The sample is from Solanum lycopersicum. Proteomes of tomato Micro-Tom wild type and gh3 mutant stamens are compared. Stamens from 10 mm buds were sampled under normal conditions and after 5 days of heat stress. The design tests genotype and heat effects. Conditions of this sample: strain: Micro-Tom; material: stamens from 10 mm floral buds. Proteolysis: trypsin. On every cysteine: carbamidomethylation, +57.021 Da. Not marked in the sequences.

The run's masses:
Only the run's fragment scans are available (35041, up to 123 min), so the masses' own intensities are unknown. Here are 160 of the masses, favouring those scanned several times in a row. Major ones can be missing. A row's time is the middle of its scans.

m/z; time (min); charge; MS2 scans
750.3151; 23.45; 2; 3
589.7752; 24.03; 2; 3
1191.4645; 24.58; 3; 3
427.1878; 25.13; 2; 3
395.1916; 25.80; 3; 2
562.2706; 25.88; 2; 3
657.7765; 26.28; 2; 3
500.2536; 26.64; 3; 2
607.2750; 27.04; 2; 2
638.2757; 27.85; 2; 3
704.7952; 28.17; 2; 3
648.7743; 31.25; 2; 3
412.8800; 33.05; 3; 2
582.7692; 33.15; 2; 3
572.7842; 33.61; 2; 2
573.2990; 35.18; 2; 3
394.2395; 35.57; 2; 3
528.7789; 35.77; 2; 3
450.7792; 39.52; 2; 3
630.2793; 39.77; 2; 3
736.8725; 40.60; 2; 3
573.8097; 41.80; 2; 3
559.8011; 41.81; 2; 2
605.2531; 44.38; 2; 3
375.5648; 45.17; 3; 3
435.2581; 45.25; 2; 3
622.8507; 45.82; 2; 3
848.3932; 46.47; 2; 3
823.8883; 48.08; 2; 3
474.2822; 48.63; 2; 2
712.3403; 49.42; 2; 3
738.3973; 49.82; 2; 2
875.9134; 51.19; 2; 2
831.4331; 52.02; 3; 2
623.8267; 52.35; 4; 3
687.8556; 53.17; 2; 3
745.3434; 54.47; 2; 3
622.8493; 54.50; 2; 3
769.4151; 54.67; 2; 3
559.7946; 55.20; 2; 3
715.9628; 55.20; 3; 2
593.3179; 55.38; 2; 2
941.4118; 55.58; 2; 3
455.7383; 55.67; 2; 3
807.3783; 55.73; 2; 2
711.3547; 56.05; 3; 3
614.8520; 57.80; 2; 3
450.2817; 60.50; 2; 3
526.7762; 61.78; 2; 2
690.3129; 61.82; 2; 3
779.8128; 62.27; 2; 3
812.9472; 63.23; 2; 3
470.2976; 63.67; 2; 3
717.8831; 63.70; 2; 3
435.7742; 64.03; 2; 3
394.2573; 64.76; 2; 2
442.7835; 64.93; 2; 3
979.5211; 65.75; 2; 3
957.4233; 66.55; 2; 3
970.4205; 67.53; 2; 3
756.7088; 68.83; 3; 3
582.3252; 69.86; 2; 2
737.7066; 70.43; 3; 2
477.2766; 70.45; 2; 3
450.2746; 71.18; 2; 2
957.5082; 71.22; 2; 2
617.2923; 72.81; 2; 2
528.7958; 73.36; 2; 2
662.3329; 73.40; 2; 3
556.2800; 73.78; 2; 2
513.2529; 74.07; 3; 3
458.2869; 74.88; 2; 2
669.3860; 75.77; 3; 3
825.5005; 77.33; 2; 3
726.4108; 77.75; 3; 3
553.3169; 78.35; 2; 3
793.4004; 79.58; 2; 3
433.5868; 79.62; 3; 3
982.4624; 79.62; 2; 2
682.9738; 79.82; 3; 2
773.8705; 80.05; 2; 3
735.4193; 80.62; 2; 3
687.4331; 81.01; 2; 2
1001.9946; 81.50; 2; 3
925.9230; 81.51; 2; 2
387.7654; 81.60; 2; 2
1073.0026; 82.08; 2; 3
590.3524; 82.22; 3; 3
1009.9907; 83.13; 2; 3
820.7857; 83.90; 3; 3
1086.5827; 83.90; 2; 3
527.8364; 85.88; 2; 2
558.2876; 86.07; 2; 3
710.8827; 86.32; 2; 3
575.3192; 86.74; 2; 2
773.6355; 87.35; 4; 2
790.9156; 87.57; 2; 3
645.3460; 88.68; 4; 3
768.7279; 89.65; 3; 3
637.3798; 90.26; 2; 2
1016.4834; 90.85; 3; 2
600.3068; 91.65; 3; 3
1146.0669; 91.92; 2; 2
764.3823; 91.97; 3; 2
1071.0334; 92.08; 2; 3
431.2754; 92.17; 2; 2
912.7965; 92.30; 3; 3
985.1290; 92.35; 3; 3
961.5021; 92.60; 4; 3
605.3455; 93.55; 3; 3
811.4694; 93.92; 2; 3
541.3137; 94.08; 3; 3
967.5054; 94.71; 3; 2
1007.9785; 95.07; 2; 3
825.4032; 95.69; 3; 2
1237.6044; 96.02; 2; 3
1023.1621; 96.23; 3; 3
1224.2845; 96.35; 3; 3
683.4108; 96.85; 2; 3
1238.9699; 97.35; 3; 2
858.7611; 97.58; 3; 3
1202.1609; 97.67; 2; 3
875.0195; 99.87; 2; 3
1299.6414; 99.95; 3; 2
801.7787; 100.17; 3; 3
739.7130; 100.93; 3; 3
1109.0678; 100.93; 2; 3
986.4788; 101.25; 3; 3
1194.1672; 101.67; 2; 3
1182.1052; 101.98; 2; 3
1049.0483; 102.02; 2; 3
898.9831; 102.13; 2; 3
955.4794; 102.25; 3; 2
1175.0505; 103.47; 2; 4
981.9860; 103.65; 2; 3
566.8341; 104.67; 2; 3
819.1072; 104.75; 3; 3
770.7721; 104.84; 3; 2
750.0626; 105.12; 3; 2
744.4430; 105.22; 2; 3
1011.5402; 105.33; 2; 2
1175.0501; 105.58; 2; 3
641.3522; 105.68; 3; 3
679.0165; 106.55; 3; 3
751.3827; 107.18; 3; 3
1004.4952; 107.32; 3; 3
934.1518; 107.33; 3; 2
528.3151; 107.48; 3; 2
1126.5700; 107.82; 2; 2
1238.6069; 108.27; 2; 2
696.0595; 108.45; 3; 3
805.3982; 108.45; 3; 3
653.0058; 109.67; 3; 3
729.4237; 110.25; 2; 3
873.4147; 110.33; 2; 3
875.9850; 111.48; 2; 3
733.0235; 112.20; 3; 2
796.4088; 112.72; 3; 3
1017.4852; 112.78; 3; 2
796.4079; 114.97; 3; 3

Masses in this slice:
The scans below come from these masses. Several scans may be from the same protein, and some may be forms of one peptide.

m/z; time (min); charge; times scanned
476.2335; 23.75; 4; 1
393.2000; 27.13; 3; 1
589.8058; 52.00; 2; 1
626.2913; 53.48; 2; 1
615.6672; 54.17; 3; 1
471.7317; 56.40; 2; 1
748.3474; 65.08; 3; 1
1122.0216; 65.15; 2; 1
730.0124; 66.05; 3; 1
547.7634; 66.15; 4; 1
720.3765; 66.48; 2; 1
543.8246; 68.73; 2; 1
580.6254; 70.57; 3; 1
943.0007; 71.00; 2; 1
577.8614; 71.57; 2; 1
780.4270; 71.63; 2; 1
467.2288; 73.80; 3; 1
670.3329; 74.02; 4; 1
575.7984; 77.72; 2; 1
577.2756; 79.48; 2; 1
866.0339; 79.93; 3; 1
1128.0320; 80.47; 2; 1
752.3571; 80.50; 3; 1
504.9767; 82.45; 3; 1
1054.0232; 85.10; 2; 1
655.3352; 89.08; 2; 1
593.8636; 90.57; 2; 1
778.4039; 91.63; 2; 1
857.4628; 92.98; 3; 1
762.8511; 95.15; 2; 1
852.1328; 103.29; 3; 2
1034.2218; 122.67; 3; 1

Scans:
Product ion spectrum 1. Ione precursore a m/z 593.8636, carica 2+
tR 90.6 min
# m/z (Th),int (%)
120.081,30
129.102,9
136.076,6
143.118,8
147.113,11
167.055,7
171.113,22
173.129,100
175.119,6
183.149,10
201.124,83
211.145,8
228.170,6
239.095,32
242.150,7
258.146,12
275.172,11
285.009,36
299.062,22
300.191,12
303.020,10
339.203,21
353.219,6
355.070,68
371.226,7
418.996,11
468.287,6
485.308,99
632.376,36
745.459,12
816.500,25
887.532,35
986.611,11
Interpretation: SLVAALFPLQK
Probability correct: 99%
Assignments:
y1	147.113
y2	275.172
y4	485.308
y5	632.376
y6	745.459
y7	816.500
y8	887.532
y9	986.611
b2	201.124
b3	300.191
b4	371.226
y1-18	129.102
y2-17	258.146
y4-17	468.287
b4-18	353.219
a2	173.129
VA-28 internal	143.118
VA internal	171.113
PL-28 internal	183.149
PL internal	211.145
LQ internal	242.150
PLQ internal	339.203
Imm-F	120.081

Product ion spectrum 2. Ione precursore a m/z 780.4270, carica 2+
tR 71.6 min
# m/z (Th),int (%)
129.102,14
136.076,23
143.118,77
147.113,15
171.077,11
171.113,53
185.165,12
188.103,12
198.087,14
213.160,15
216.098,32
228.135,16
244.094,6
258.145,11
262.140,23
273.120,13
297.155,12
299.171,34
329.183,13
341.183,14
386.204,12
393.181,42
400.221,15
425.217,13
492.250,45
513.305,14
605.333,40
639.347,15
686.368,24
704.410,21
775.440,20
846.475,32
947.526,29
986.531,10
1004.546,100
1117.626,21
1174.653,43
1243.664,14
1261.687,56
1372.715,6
Interpretation: AVQSGLGTAAVIVMDK
Probability correct: 99%
Assignments:
y1	147.113
y2	262.140
y3	393.181
y4	492.250
y5	605.333
y7	775.440
y8	846.475
y9	947.526
y10	1004.546
y11	1117.626
y12	1174.653
y13	1261.687
b2	171.113
b3	299.171
b4	386.204
y1-18	129.102
y10-18	986.531
y13-18	1243.664
y14-17	1372.715
y14-18^2+	686.368
b5-18	425.217
a2	143.118
VI-28 internal	185.165
QS-28 internal	188.103
QS-18 internal	198.087
VI internal	213.160
QS internal	216.098
VQ internal	228.135
SGL internal	258.145
QSG internal	273.120
GLGT internal	329.183

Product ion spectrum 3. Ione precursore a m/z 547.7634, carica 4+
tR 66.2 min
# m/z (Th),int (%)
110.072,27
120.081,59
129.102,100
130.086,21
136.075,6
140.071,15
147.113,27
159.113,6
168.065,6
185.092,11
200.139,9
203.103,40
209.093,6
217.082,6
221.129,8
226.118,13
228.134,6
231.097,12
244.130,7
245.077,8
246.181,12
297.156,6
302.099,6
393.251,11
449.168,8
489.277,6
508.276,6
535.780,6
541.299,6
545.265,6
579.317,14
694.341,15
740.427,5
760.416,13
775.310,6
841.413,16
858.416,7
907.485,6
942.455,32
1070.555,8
Interpretation: TEDKASEDELKTFDADFVK
Probability correct: 99%
Assignments:
y1	147.113
y2	246.181
y3	393.251
y4	508.276
y5	579.317
y6	694.341
y7	841.413
y8	942.455
y9	1070.555
y9^2+	535.780
b2	231.097
b5	545.265
y1-18	129.102
y1-17	130.086
a2	203.103
KA internal	200.139
SE internal	217.082
DK internal	244.130
ED internal	245.077
DAD internal	302.099
FDAD internal	449.168
Imm-F	120.081

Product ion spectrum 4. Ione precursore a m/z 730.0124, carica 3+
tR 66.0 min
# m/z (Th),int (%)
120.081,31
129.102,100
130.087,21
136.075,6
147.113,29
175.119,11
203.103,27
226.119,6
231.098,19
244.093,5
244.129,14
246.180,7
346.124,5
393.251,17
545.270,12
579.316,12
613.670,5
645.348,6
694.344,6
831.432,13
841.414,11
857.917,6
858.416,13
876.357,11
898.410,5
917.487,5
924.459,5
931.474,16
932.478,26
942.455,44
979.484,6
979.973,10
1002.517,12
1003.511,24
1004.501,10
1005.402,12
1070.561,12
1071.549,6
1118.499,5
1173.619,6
Same neutral mass as scan 3, at another charge and at about the same time. The peaks in common include scan 3's y1, y2, y3, y5, y6, y7, y8 and y9.
Interpretation: TEDKASEDELKTFDADFVK
Probability correct: 99%
Assignments:
y1	147.113
y2	246.180
y3	393.251
y5	579.316
y6	694.344
y7	841.414
y8	942.455
y9	1070.561
y15^2+	857.917
y17^2+	979.484
b2	231.098
b3	346.124
b8	876.357
b9	1005.402
b10	1118.499
b16^2+	898.410
y1-18	129.102
y1-17	130.087
y8-18	924.459
a2	203.103
DK internal	244.129
Imm-F	120.081
y15^2+ 13C	858.416

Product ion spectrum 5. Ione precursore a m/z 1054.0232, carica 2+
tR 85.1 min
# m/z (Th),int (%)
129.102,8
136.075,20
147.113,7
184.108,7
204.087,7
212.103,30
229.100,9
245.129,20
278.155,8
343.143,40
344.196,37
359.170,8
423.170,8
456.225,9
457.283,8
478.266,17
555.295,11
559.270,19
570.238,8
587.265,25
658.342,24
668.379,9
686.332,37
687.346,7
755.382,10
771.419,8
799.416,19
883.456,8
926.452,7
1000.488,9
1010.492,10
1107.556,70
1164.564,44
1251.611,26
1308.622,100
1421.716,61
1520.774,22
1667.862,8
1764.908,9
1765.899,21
Interpretation: MPNPFVIGSGPPGTNYTVMK
Probability correct: 99%
Assignments:
y1	147.113
y2	278.155
y4	478.266
y6	755.382
y9	1010.492
y10	1107.556
y11	1164.564
y13	1308.622
y14	1421.716
y15	1520.774
y16	1667.862
y17	1764.908
b2	229.100
b3	343.143
b5	587.265
b6	686.332
b7	799.416
b10	1000.488
b13	1251.611
y1-18	129.102
b4-17	423.170
b5-17	570.238
b9-17	926.452
a5	559.270
a6	658.342
a7	771.419
PN-28 internal	184.108
PN internal	212.103
PF internal	245.129
PFV internal	344.196
NPF internal	359.170
PNPF internal	456.225
PFVI internal	457.283
PNPFV internal	555.295
PNPFVI internal	668.379
Imm-Y	136.075

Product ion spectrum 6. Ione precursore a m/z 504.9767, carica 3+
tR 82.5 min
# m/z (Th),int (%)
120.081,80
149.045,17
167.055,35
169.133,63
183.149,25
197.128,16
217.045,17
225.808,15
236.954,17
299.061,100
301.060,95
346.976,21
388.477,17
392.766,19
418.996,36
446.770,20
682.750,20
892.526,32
Interpretation: LPPVTLPIHEVLGK
Probability correct: 60%
Lower-ranked matches: anything else (prob. 40%)
Assignments:
y8	892.526
y8^2+	446.770
a2	183.149

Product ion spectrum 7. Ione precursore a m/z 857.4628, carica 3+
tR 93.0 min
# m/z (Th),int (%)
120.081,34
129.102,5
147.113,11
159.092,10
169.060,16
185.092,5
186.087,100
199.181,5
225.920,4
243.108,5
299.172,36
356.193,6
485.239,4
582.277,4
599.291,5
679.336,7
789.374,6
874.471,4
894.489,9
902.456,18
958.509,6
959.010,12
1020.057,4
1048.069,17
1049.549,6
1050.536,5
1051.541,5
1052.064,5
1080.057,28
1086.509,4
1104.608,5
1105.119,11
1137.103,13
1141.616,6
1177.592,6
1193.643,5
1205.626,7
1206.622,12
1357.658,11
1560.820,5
Interpretation: GQIIGWQNIELISDRPLETM(+15.99)LK
Probability correct: 90%
Assignments:
y1	147.113
y10	1205.626
y13	1560.820
y15^2+	894.489
y16^2+	958.509
y17^2+	1051.541
y18^2+	1080.057
b2	186.087
b3	299.172
y1-18	129.102
y10-64	1141.616
y18-64^2+	1048.069
b2-17	169.060
b16-17^2+	902.456
b17-17^2+	959.010
QN internal	243.108
QNI internal	356.193
Imm-W	159.092

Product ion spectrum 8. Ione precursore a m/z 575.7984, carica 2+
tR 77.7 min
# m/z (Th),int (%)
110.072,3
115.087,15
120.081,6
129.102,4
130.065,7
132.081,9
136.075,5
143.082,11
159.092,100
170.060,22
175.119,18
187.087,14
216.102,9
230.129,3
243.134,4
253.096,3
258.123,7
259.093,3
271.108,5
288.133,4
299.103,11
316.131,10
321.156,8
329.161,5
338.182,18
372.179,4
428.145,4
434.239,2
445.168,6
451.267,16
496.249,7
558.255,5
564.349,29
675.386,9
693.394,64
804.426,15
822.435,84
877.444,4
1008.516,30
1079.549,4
Interpretation: AAWEELIYR
Probability correct: 99%
Assignments:
y1	175.119
y2	338.182
y3	451.267
y4	564.349
y5	693.394
y6	822.435
y7	1008.516
y8	1079.549
b2	143.082
b3	329.161
y2-17	321.156
y3-17	434.239
y5-18	675.386
y6-18	804.426
y7-17^2+	496.249
a2	115.087
AW-28 internal	230.129
EL internal	243.134
AW internal	258.123
EE internal	259.093
WE-28 internal	288.133
WE internal	316.131
EEL internal	372.179
WEE internal	445.168
WEEL internal	558.255
Imm-Y	136.075
Imm-W	159.092

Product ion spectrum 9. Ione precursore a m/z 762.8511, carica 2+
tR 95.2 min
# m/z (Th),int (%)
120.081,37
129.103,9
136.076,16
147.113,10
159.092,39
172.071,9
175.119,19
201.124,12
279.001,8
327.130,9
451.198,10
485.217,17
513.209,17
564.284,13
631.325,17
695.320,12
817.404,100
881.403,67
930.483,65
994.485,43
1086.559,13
Interpretation: EGTGWLWMIM(+15.99)ER
Probability correct: 98%
Assignments:
y1	175.119
y3	451.198
y4	564.284
y5	695.320
y6	881.403
y7	994.485
y5-64	631.325
y6-64	817.404
y7-64	930.483
b4-18	327.130
b5-18	513.209
Imm-W	159.092

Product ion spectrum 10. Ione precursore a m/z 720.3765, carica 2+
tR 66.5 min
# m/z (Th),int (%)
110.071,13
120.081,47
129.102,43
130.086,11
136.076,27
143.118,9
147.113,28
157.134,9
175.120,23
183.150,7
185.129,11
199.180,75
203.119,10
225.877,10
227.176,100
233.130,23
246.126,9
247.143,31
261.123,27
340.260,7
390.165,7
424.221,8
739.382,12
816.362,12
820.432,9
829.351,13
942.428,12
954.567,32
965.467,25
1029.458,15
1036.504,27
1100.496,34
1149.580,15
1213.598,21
Interpretation: ILIASIM(+15.99)EEYNK
Probability correct: 99%
Assignments:
y1	147.113
y3	424.221
y6	829.351
y7	942.428
y8	1029.458
y9	1100.496
b2	227.176
b3	340.260
y1-18	129.102
y1-17	130.086
y8-64	965.467
y9-64	1036.504
y10-64	1149.580
a2	199.180
IA-28 internal	157.134
IA internal	185.129
Imm-Y	136.076

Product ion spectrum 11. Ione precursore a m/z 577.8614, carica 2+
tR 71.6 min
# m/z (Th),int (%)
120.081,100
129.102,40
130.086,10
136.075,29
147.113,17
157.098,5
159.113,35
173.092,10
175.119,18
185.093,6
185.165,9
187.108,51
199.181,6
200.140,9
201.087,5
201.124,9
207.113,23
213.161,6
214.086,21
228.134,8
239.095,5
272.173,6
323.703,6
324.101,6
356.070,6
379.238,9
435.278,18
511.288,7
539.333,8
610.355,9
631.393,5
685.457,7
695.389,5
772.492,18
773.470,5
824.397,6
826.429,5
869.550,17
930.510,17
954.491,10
Interpretation: unknown

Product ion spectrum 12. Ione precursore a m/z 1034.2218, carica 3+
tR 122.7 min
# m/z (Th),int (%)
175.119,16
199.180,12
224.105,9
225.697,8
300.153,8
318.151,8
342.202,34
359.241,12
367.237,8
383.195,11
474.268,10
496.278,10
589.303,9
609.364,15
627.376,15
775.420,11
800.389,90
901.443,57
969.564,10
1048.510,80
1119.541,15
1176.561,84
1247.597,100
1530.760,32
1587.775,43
Interpretation: unassigned

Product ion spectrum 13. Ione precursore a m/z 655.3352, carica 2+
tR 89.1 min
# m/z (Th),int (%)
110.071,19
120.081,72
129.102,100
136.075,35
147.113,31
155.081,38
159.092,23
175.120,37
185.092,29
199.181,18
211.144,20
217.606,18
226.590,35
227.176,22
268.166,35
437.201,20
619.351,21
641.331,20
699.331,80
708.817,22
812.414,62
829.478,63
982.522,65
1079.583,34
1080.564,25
Interpretation: ETPGLLYVMMR
Probability correct: 99%
Assignments:
y1	175.120
y3	437.201
y5	699.331
y6	812.414
y8	982.522
y9	1079.583
PGL internal	268.166
Imm-Y	136.075

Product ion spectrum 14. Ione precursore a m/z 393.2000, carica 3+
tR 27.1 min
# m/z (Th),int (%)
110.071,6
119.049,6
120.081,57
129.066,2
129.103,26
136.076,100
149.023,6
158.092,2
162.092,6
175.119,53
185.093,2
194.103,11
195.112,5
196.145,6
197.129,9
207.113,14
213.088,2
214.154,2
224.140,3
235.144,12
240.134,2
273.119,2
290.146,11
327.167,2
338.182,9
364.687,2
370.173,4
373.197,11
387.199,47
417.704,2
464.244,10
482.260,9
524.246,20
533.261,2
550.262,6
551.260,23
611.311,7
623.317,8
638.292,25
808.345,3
Interpretation: QLKEEYPDR
Probability correct: 99%
Assignments:
y1	175.119
y2	290.146
y3	387.199
y3^2+	194.103
y4	550.262
y6	808.345
y1-17	158.092
y2-17	273.119
y3-17	370.173
b2-18	224.140
b4-17	482.260
a2	214.154
PD-28 internal	185.093
PD internal	213.088
Imm-Y	136.076

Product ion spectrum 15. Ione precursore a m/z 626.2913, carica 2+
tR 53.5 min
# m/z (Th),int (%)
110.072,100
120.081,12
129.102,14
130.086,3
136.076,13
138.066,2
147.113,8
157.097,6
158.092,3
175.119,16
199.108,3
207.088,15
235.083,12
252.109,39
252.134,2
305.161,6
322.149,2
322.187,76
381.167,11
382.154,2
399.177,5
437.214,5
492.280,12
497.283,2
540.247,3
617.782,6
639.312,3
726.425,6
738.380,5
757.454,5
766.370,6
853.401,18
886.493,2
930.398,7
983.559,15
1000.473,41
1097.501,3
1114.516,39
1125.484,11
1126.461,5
Interpretation: HNFSSIEDFR
Probability correct: 99%
Assignments:
y1	175.119
y2	322.187
y3	437.214
y6	766.370
y7	853.401
y8	1000.473
y9	1114.516
b2	252.109
b3	399.177
b8	930.398
y1-17	158.092
y2-17	305.161
b2-17	235.083
b3-18	381.167
b3-17	382.154
prec-17^2+	617.782
Imm-H	110.072
Imm-F	120.081

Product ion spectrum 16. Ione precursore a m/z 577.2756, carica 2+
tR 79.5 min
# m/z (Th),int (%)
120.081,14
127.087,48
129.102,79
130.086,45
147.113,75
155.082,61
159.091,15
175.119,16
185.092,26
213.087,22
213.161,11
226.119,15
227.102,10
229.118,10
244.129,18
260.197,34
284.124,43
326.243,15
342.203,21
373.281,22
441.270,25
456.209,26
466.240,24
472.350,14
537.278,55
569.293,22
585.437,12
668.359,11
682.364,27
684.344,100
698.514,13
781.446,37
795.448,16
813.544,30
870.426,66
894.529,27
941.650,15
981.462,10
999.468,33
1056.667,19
Interpretation: GPEWFASFGR
Probability correct: 99%
Assignments:
y1	175.119
y4	466.240
y5	537.278
y6	684.344
y7	870.426
y8	999.468
b2	155.082
b3	284.124
y8-18	981.462
a2	127.087
PE internal	227.102
Imm-F	120.081
Imm-W	159.091

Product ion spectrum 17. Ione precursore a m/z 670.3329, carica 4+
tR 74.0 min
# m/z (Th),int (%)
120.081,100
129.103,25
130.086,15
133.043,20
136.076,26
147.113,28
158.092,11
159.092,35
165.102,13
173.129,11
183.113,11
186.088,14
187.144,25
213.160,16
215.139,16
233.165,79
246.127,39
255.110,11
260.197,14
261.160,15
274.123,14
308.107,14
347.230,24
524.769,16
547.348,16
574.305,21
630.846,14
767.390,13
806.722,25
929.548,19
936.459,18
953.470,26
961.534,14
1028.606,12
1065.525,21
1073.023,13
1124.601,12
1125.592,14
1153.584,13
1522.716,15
Interpretation: LFCISGHVNKPCTVEEEMSISLK
Probability correct: 90%
Assignments:
y1	147.113
y2	260.197
y3	347.230
y5	547.348
y9	1065.525
y13	1522.716
y19^2+	1073.023
y21^3+	806.722
b2	261.160
y1-18	129.103
y1-17	130.086
a2	233.165
CI-28 internal	246.127
CI internal	274.123
FC internal	308.107
Imm-F	120.081
Imm-C(cam)	133.043

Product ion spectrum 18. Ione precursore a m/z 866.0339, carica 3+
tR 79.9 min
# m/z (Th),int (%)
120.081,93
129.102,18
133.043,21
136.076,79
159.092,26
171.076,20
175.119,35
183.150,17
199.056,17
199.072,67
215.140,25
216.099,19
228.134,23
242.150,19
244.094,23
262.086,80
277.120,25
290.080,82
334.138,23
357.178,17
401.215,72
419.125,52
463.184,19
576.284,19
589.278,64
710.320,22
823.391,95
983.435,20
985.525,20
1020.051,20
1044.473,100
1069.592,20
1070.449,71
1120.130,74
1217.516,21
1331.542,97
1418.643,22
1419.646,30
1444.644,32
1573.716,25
Interpretation: CEETGIDAFEINFSCPHGMPER
Probability correct: 99%
Assignments:
y1	175.119
y3	401.215
y5	589.278
y7	823.391
y8	983.435
y9	1070.449
y10	1217.516
y11	1331.542
y12	1444.644
y13	1573.716
b2	290.080
b3	419.125
a1	133.043
a2	262.086
IN internal	228.134
FE internal	277.120
DAF internal	334.138
EIN internal	357.178
DAFE internal	463.184
Imm-F	120.081

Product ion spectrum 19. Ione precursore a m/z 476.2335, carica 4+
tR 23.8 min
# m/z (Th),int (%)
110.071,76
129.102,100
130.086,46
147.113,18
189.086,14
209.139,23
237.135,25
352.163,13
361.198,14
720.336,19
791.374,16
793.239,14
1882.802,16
Interpretation: HVDASKTEDKASEDELK
Probability correct: 90%
Assignments:
y1	147.113
y6	720.336
y7	791.374
b2	237.135
b3	352.163
y1-18	129.102
y1-17	130.086
a2	209.139
Imm-H	110.071

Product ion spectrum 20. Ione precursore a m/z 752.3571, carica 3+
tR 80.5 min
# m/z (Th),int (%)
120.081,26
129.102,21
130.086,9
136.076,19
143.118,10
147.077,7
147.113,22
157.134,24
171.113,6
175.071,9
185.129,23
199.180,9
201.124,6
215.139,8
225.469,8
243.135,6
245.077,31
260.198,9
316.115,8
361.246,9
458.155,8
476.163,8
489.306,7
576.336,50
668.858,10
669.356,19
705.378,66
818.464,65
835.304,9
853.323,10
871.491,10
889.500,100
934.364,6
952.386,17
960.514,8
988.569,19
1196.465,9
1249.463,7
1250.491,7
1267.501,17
Interpretation: SSDGETFEVDEAVALESQTIK
Probability correct: 99%
Assignments:
y1	147.113
y2	260.198
y3	361.246
y4	489.306
y5	576.336
y6	705.378
y7	818.464
y8	889.500
y9	988.569
b2	175.071
b5	476.163
b8	853.323
b9	952.386
b11	1196.465
b12	1267.501
y1-18	129.102
y1-17	130.086
y8-18	871.491
b5-18	458.155
b8-18	835.304
a2	147.077
AV-28 internal	143.118
AL-28 internal	157.134
AV internal	171.113
AL internal	185.129
TI internal	215.139
LE internal	243.135
DE internal	245.077
DEA internal	316.115
Imm-F	120.081

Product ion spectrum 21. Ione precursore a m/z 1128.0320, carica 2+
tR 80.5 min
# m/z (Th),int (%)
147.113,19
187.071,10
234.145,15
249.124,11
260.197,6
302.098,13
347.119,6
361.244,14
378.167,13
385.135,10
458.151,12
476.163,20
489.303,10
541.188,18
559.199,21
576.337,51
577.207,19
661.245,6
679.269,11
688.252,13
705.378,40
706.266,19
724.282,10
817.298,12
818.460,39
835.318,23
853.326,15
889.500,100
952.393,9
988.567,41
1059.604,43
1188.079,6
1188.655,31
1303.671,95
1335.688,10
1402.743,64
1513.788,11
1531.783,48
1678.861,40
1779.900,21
Same neutral mass as scan 20, in a different charge state and at about the same time. Shared peaks include scan 20's y2, y3, y4, y5, y6, y7, y8 and y9.
Interpretation: SSDGETFEVDEAVALESQTIK
Probability correct: 99%
Assignments:
y1	147.113
y2	260.197
y3	361.244
y4	489.303
y5	576.337
y6	705.378
y7	818.460
y8	889.500
y9	988.567
y10	1059.604
y11	1188.655
y12	1303.671
y13	1402.743
y14	1531.783
y15	1678.861
y16	1779.900
b4	347.119
b5	476.163
b6	577.207
b7	724.282
b8	853.326
b9	952.393
y14-18	1513.788
b5-18	458.151
b6-18	559.199
b7-18	706.266
b8-18	835.318
GE internal	187.071
TF internal	249.124
DGE internal	302.098
ETF internal	378.167

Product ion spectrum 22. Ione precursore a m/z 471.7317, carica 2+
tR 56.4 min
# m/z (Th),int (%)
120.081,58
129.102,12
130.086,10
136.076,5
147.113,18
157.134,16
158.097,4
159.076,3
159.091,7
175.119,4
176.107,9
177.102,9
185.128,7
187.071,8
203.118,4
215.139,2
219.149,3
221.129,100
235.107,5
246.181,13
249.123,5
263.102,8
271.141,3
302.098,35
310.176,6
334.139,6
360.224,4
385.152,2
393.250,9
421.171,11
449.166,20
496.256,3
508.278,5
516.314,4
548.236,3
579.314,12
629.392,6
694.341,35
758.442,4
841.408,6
Relative to scan 4, this peptide measures about 1245.57 Da lighter. Recurring here: scan 4's y1, y2, y3, y5, y6 and y7.
Interpretation: TFDADFVK
Probability correct: 99%
Assignments:
y1	147.113
y2	246.181
y3	393.250
y4	508.278
y5	579.314
y6	694.341
y7	841.408
b2	249.123
y1-18	129.102
y1-17	130.086
a2	221.129
DA-28 internal	159.076
DA internal	187.071
FD-28 internal	235.107
FD internal	263.102
DAD internal	302.098
FDA internal	334.139
FDAD internal	449.166
Imm-F	120.081

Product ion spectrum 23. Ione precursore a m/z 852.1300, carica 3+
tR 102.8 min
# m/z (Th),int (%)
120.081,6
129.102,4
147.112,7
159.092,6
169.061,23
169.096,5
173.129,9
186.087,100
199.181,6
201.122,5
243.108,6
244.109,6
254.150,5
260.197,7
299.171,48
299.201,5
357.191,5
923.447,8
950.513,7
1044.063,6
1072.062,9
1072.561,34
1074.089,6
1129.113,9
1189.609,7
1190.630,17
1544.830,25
Compared with scan 7, the neutral mass is about 16.00 Da lighter. Shared peaks include scan 7's b2, b3 and y1. Moved by the same mass, divided by the ion's charge: that scan's y13 to 1544.830, y16^2+ to 950.513, y18^2+ to 1072.062.
Interpretation: GQIIGWQNIELISDRPLETMLK
Probability correct: 90%
Assignments:
y1	147.112
y2	260.197
y13	1544.830
y16^2+	950.513
y18^2+	1072.062
b2	186.087
b3	299.171
y1-18	129.102
b2-17	169.061
IS-28 internal	173.129
IS internal	201.122
QN internal	243.108
GW internal	244.109
IGW internal	357.191
Imm-W	159.092

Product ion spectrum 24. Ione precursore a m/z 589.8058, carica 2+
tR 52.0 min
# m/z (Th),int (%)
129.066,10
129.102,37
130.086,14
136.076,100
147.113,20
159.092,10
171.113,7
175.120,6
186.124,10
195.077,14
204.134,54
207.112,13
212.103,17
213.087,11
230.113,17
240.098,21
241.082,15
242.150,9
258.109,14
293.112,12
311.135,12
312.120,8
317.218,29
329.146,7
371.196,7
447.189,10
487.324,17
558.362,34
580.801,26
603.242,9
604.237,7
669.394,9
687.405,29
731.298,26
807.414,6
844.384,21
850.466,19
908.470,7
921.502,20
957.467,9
Interpretation: QEAYEAGLLGK
Probability correct: 99%
Assignments:
y1	147.113
y2	204.134
y3	317.218
y5	487.324
y6	558.362
y7	687.405
y8	850.466
y9	921.502
b2	258.109
b3	329.146
y1-18	129.102
y1-17	130.086
y2-18	186.124
y7-18	669.394
b2-18	240.098
b2-17	241.082
b3-18	311.135
b3-17	312.120
b5-18	603.242
b7-18	731.298
b8-18	844.384
b9-18	957.467
a2	230.113
prec-18^2+	580.801
AG internal	129.066
GL internal	171.113
AGL internal	242.150
YE internal	293.112
Imm-Y	136.076

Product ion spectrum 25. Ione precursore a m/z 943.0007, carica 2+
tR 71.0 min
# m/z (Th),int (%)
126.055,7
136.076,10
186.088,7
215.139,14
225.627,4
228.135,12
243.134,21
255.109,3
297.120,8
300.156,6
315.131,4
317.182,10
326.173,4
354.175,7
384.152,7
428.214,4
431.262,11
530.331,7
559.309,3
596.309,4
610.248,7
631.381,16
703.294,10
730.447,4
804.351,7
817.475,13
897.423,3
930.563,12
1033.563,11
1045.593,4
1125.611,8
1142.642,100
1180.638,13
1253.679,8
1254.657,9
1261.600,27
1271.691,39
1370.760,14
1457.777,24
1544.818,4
Interpretation: LEGQSVEPDLSVTVNGLK
Probability correct: 99%
Assignments:
y4	431.262
y5	530.331
y6	631.381
y7	730.447
y8	817.475
y9	930.563
y10	1045.593
y11	1142.642
y12	1271.691
y13	1370.760
y14	1457.777
b2	243.134
b3	300.156
b4	428.214
y11-17	1125.611
y12-18	1253.679
y12-17	1254.657
b6-18	596.309
a2	215.139
GQ internal	186.088
EGQ-18 internal	297.120
EGQ internal	315.131
VEP internal	326.173

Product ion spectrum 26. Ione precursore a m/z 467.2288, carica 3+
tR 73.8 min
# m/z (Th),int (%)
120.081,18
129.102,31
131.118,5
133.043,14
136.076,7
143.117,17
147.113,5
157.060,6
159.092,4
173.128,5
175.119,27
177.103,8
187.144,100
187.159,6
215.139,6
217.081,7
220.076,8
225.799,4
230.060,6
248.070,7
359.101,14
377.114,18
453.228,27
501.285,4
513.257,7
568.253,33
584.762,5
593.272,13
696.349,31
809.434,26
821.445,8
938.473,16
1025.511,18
Interpretation: TLCSELKDFMR
Probability correct: 99%
Assignments:
y1	175.119
y3	453.228
y4	568.253
y5	696.349
y6	809.434
y7	938.473
y8	1025.511
y8^2+	513.257
y9^2+	593.272
b2	215.139
y9-17^2+	584.762
a2	187.144
SE internal	217.081
CS-28 internal	220.076
CS-18 internal	230.060
CS internal	248.070
CSE-18 internal	359.101
CSE internal	377.114
Imm-F	120.081
Imm-C(cam)	133.043

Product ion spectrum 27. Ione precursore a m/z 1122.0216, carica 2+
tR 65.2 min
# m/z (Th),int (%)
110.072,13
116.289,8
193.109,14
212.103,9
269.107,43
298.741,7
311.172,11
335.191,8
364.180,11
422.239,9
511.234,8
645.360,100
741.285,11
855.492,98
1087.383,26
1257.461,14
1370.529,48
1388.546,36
Interpretation: HMIEDDCADTSIPLPNVTSK
Probability correct: 90%
Assignments:
y3	335.191
y6	645.360
y8	855.492
b2	269.107
b4	511.234
b6	741.285
b9	1087.383
b12	1388.546
b3-18	364.180
b11-18	1257.461
b12-18	1370.529
PN internal	212.103
PNV internal	311.172
PLPN internal	422.239
Imm-H	110.072

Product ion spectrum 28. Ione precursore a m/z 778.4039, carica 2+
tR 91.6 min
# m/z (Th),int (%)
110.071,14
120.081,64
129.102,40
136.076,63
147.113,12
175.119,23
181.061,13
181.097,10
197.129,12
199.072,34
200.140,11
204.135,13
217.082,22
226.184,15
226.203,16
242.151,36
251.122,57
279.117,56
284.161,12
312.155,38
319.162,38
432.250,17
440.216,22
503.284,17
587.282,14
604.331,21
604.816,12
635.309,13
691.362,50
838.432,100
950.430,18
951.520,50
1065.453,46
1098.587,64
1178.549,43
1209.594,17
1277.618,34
Interpretation: ESIQFIFSTAIDGK
Probability correct: 99%
Assignments:
y1	147.113
y2	204.135
y3	319.162
y4	432.250
y5	503.284
y6	604.331
y7	691.362
y8	838.432
y9	951.520
y10	1098.587
b2	217.082
y1-18	129.102
y11-18^2+	604.816
b2-18	199.072
b3-18	312.155
b4-18	440.216
b5-18	587.282
IQ internal	242.151
Imm-F	120.081

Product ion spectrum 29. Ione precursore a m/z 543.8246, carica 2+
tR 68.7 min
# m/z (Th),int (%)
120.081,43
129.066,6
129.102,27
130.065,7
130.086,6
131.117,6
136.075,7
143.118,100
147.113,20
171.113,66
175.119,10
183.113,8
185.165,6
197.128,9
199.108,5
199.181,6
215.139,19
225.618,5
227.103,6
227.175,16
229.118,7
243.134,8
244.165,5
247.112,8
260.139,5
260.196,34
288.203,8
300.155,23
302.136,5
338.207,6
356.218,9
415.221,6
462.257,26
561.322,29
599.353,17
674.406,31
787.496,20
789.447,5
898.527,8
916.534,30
Interpretation: AVEILVSDLK
Probability correct: 99%
Assignments:
y1	147.113
y2	260.196
y4	462.257
y5	561.322
y6	674.406
y7	787.496
y8	916.534
b2	171.113
b3	300.155
y1-18	129.102
y1-17	130.086
y8-18	898.527
a2	143.118
IL-28 internal	199.181
EI-28 internal	215.139
IL internal	227.175
VE internal	229.118
EI internal	243.134
VSD internal	302.136
EIL-18 internal	338.207
EIL internal	356.218
LVSD internal	415.221

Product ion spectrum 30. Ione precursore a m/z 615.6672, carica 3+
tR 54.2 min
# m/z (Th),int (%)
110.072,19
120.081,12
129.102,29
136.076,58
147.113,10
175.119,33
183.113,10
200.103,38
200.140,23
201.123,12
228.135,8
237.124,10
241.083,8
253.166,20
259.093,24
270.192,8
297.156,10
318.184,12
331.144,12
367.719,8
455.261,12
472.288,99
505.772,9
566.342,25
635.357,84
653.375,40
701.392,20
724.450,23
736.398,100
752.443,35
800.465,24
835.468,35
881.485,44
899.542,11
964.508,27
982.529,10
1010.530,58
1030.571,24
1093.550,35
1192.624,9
Interpretation: LRPAQSVEEVTYPTVR
Probability correct: 99%
Assignments:
y1	175.119
y4	472.288
y5	635.357
y6	736.398
y7	835.468
y8	964.508
y9	1093.550
y10	1192.624
b2	270.192
b5	566.342
b6	653.375
b7	752.443
b8	881.485
b9	1010.530
b9^2+	505.772
y4-17	455.261
y4-17^2+	228.135
b2-17	253.166
b7-18^2+	367.719
a7	724.450
a9	982.529
VT-18 internal	183.113
VT internal	201.123
EE-18 internal	241.083
EE internal	259.093
PAQ internal	297.156
Imm-Y	136.076
Probably mixed in: AQMVVQVEAVR, 2+, precursor 615.34. Ions: b2 200.103, b3 331.144, y6 701.392, y7 800.465, y9 1030.571

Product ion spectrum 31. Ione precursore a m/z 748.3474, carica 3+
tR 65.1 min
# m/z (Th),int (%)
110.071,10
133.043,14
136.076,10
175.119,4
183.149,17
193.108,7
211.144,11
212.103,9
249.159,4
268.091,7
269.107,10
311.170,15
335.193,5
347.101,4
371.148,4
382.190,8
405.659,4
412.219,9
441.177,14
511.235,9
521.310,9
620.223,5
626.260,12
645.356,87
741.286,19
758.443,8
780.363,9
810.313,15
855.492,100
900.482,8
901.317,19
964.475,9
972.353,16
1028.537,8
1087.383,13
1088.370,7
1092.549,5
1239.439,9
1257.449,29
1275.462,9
The same neutral mass as scan 27, in a different charge state and at about the same time. Shared peaks include that scan's b2, b4, b6, b9, y3, y6 and y8.
Interpretation: HMIEDDCADTSIPLPNVTSK
Probability correct: 99%
Assignments:
y3	335.193
y6	645.356
y7	758.443
y8	855.492
b2	269.107
b3	382.190
b4	511.235
b5	626.260
b6	741.286
b6^2+	371.148
b7	901.317
b8	972.353
b9	1087.383
b11	1275.462
b11-18	1257.449
IP-28 internal	183.149
IP internal	211.144
PN internal	212.103
PNV internal	311.170
DCA internal	347.101
PNVT internal	412.219
PLPNV internal	521.310
Imm-H	110.071
Imm-C(cam)	133.043

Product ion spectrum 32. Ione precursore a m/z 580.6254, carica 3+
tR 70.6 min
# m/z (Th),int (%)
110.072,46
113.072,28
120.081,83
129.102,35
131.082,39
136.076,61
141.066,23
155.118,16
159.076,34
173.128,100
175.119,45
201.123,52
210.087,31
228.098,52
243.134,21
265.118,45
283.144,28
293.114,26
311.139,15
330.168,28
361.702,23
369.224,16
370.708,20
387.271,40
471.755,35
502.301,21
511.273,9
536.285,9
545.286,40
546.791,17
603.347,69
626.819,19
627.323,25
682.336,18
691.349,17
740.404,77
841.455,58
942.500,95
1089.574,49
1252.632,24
Interpretation: GTSLEYFTTHTDLVR
Probability correct: 99%
Assignments:
y1	175.119
y3	387.271
y4	502.301
y5	603.347
y6	740.404
y6^2+	370.708
y7	841.455
y8	942.500
y8^2+	471.755
y9	1089.574
y9^2+	545.286
y10	1252.632
y10^2+	626.819
y11^2+	691.349
b2	159.076
y6-18^2+	361.702
y9-18^2+	536.285
y11-18^2+	682.336
b2-18	141.066
b3-18	228.098
a2	131.082
SL-28 internal	173.128
SL internal	201.123
LE internal	243.134
EY-28 internal	265.118
YF-28 internal	283.144
EY internal	293.114
YF internal	311.139
SLE internal	330.168
Imm-H	110.072
Imm-F	120.081
Imm-Y	136.076
y10^2+ 13C	627.323

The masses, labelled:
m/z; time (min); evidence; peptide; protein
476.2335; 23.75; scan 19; HVDASKTEDKASEDELK; SKP1-like protein (A0A3Q7IWT8)
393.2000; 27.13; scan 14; QLKEEYPDR; PYD1A
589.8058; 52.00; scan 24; QEAYEAGLLGK; NADH dehydrogenase [ubiquinone] flavoprotein 1, mitochondrial (A0A3Q7F8L3)
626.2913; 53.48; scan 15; HNFSSIEDFR; PYD1A
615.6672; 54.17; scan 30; LRPAQSVEEVTYPTVR; CTLH domain-containing protein (A0A3Q7F8F1)
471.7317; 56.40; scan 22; TFDADFVK; SKP1-like protein (A0A3Q7IWT8)
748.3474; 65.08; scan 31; HMIEDDCADTSIPLPNVTSK; SKP1-like protein (A0A3Q7IWT8)
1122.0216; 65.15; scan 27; HMIEDDCADTSIPLPNVTSK; SKP1-like protein (A0A3Q7IWT8)
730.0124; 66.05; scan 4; TEDKASEDELKTFDADFVK; SKP1-like protein (A0A3Q7IWT8)
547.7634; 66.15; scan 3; TEDKASEDELKTFDADFVK; SKP1-like protein (A0A3Q7IWT8)
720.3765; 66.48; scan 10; ILIASIM(+15.99)EEYNK; PYD1A
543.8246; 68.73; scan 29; AVEILVSDLK; CTLH domain-containing protein (A0A3Q7F8F1)
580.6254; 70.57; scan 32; GTSLEYFTTHTDLVR; PYD1A
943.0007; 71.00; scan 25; LEGQSVEPDLSVTVNGLK; PYD1A
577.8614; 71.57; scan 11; unlabelled; -
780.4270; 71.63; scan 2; AVQSGLGTAAVIVMDK; NADH dehydrogenase [ubiquinone] flavoprotein 1, mitochondrial (A0A3Q7F8L3)
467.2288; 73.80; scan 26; TLCSELKDFMR; PYD1A
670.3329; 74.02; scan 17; LFCISGHVNKPCTVEEEMSISLK; NADH dehydrogenase [ubiquinone] flavoprotein 1, mitochondrial (A0A3Q7F8L3)
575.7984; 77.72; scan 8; AAWEELIYR; PYD1A
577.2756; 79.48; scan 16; GPEWFASFGR; NADH dehydrogenase [ubiquinone] flavoprotein 1, mitochondrial (A0A3Q7F8L3)
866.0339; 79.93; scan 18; CEETGIDAFEINFSCPHGMPER; PYD1A
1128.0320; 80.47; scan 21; SSDGETFEVDEAVALESQTIK; SKP1-like protein (A0A3Q7IWT8)
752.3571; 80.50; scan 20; SSDGETFEVDEAVALESQTIK; SKP1-like protein (A0A3Q7IWT8)
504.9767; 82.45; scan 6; LPPVTLPIHEVLGK (uncertain); Molybdopterin biosynthesis protein CNX1 (A0A3Q7E9C5), if the peptide is right
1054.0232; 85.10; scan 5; MPNPFVIGSGPPGTNYTVMK; PYD1A
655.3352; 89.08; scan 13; ETPGLLYVMMR; Molybdopterin biosynthesis protein CNX1 (A0A3Q7E9C5)
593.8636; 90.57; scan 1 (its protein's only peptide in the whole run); SLVAALFPLQK; non-specific serine/threonine protein kinase (A0A3Q7IXT2) (rests on one peptide)
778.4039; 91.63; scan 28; ESIQFIFSTAIDGK; CTLH domain-containing protein (A0A3Q7F8F1)
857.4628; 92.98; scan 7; GQIIGWQNIELISDRPLETM(+15.99)LK; PYD1A
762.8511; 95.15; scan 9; EGTGWLWMIM(+15.99)ER; NADH dehydrogenase [ubiquinone] flavoprotein 1, mitochondrial (A0A3Q7F8L3)
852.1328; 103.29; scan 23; GQIIGWQNIELISDRPLETMLK; PYD1A
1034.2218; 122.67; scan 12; unlabelled; -

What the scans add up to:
- Scans 2, 9, 16, 17 and 24: 5 peptides of NADH dehydrogenase [ubiquinone] flavoprotein 1, mitochondrial (LOC101268050, A0A3Q7F8L3). These scans cover residues 239-249, 323-332, 340-362, 409-424 and 452-463 of its 529 residues.
- Scans 3, 4, 19, 20, 21, 22, 27 and 31: 5 peptides of SKP1-like protein (LOC101243954, A0A3Q7IWT8). These scans cover residues 11-51 and 63-87 of its 155 residues.
- Scans 5, 7, 8, 10, 14, 15, 18, 23, 25, 26 and 32: 10 peptides of dihydropyrimidine dehydrogenase (NADP(+)) (PYD1A, Q8H6B5). These scans cover residues 45-82, 124-145, 149-200, 356-366 and 368-392 of its 429 residues.
- Scans 28, 29 and 30: 3 peptides of CTLH domain-containing protein (LOC101262960, A0A3Q7F8F1). These scans cover residues 93-102, 311-326 and 509-522 of its 1132 residues.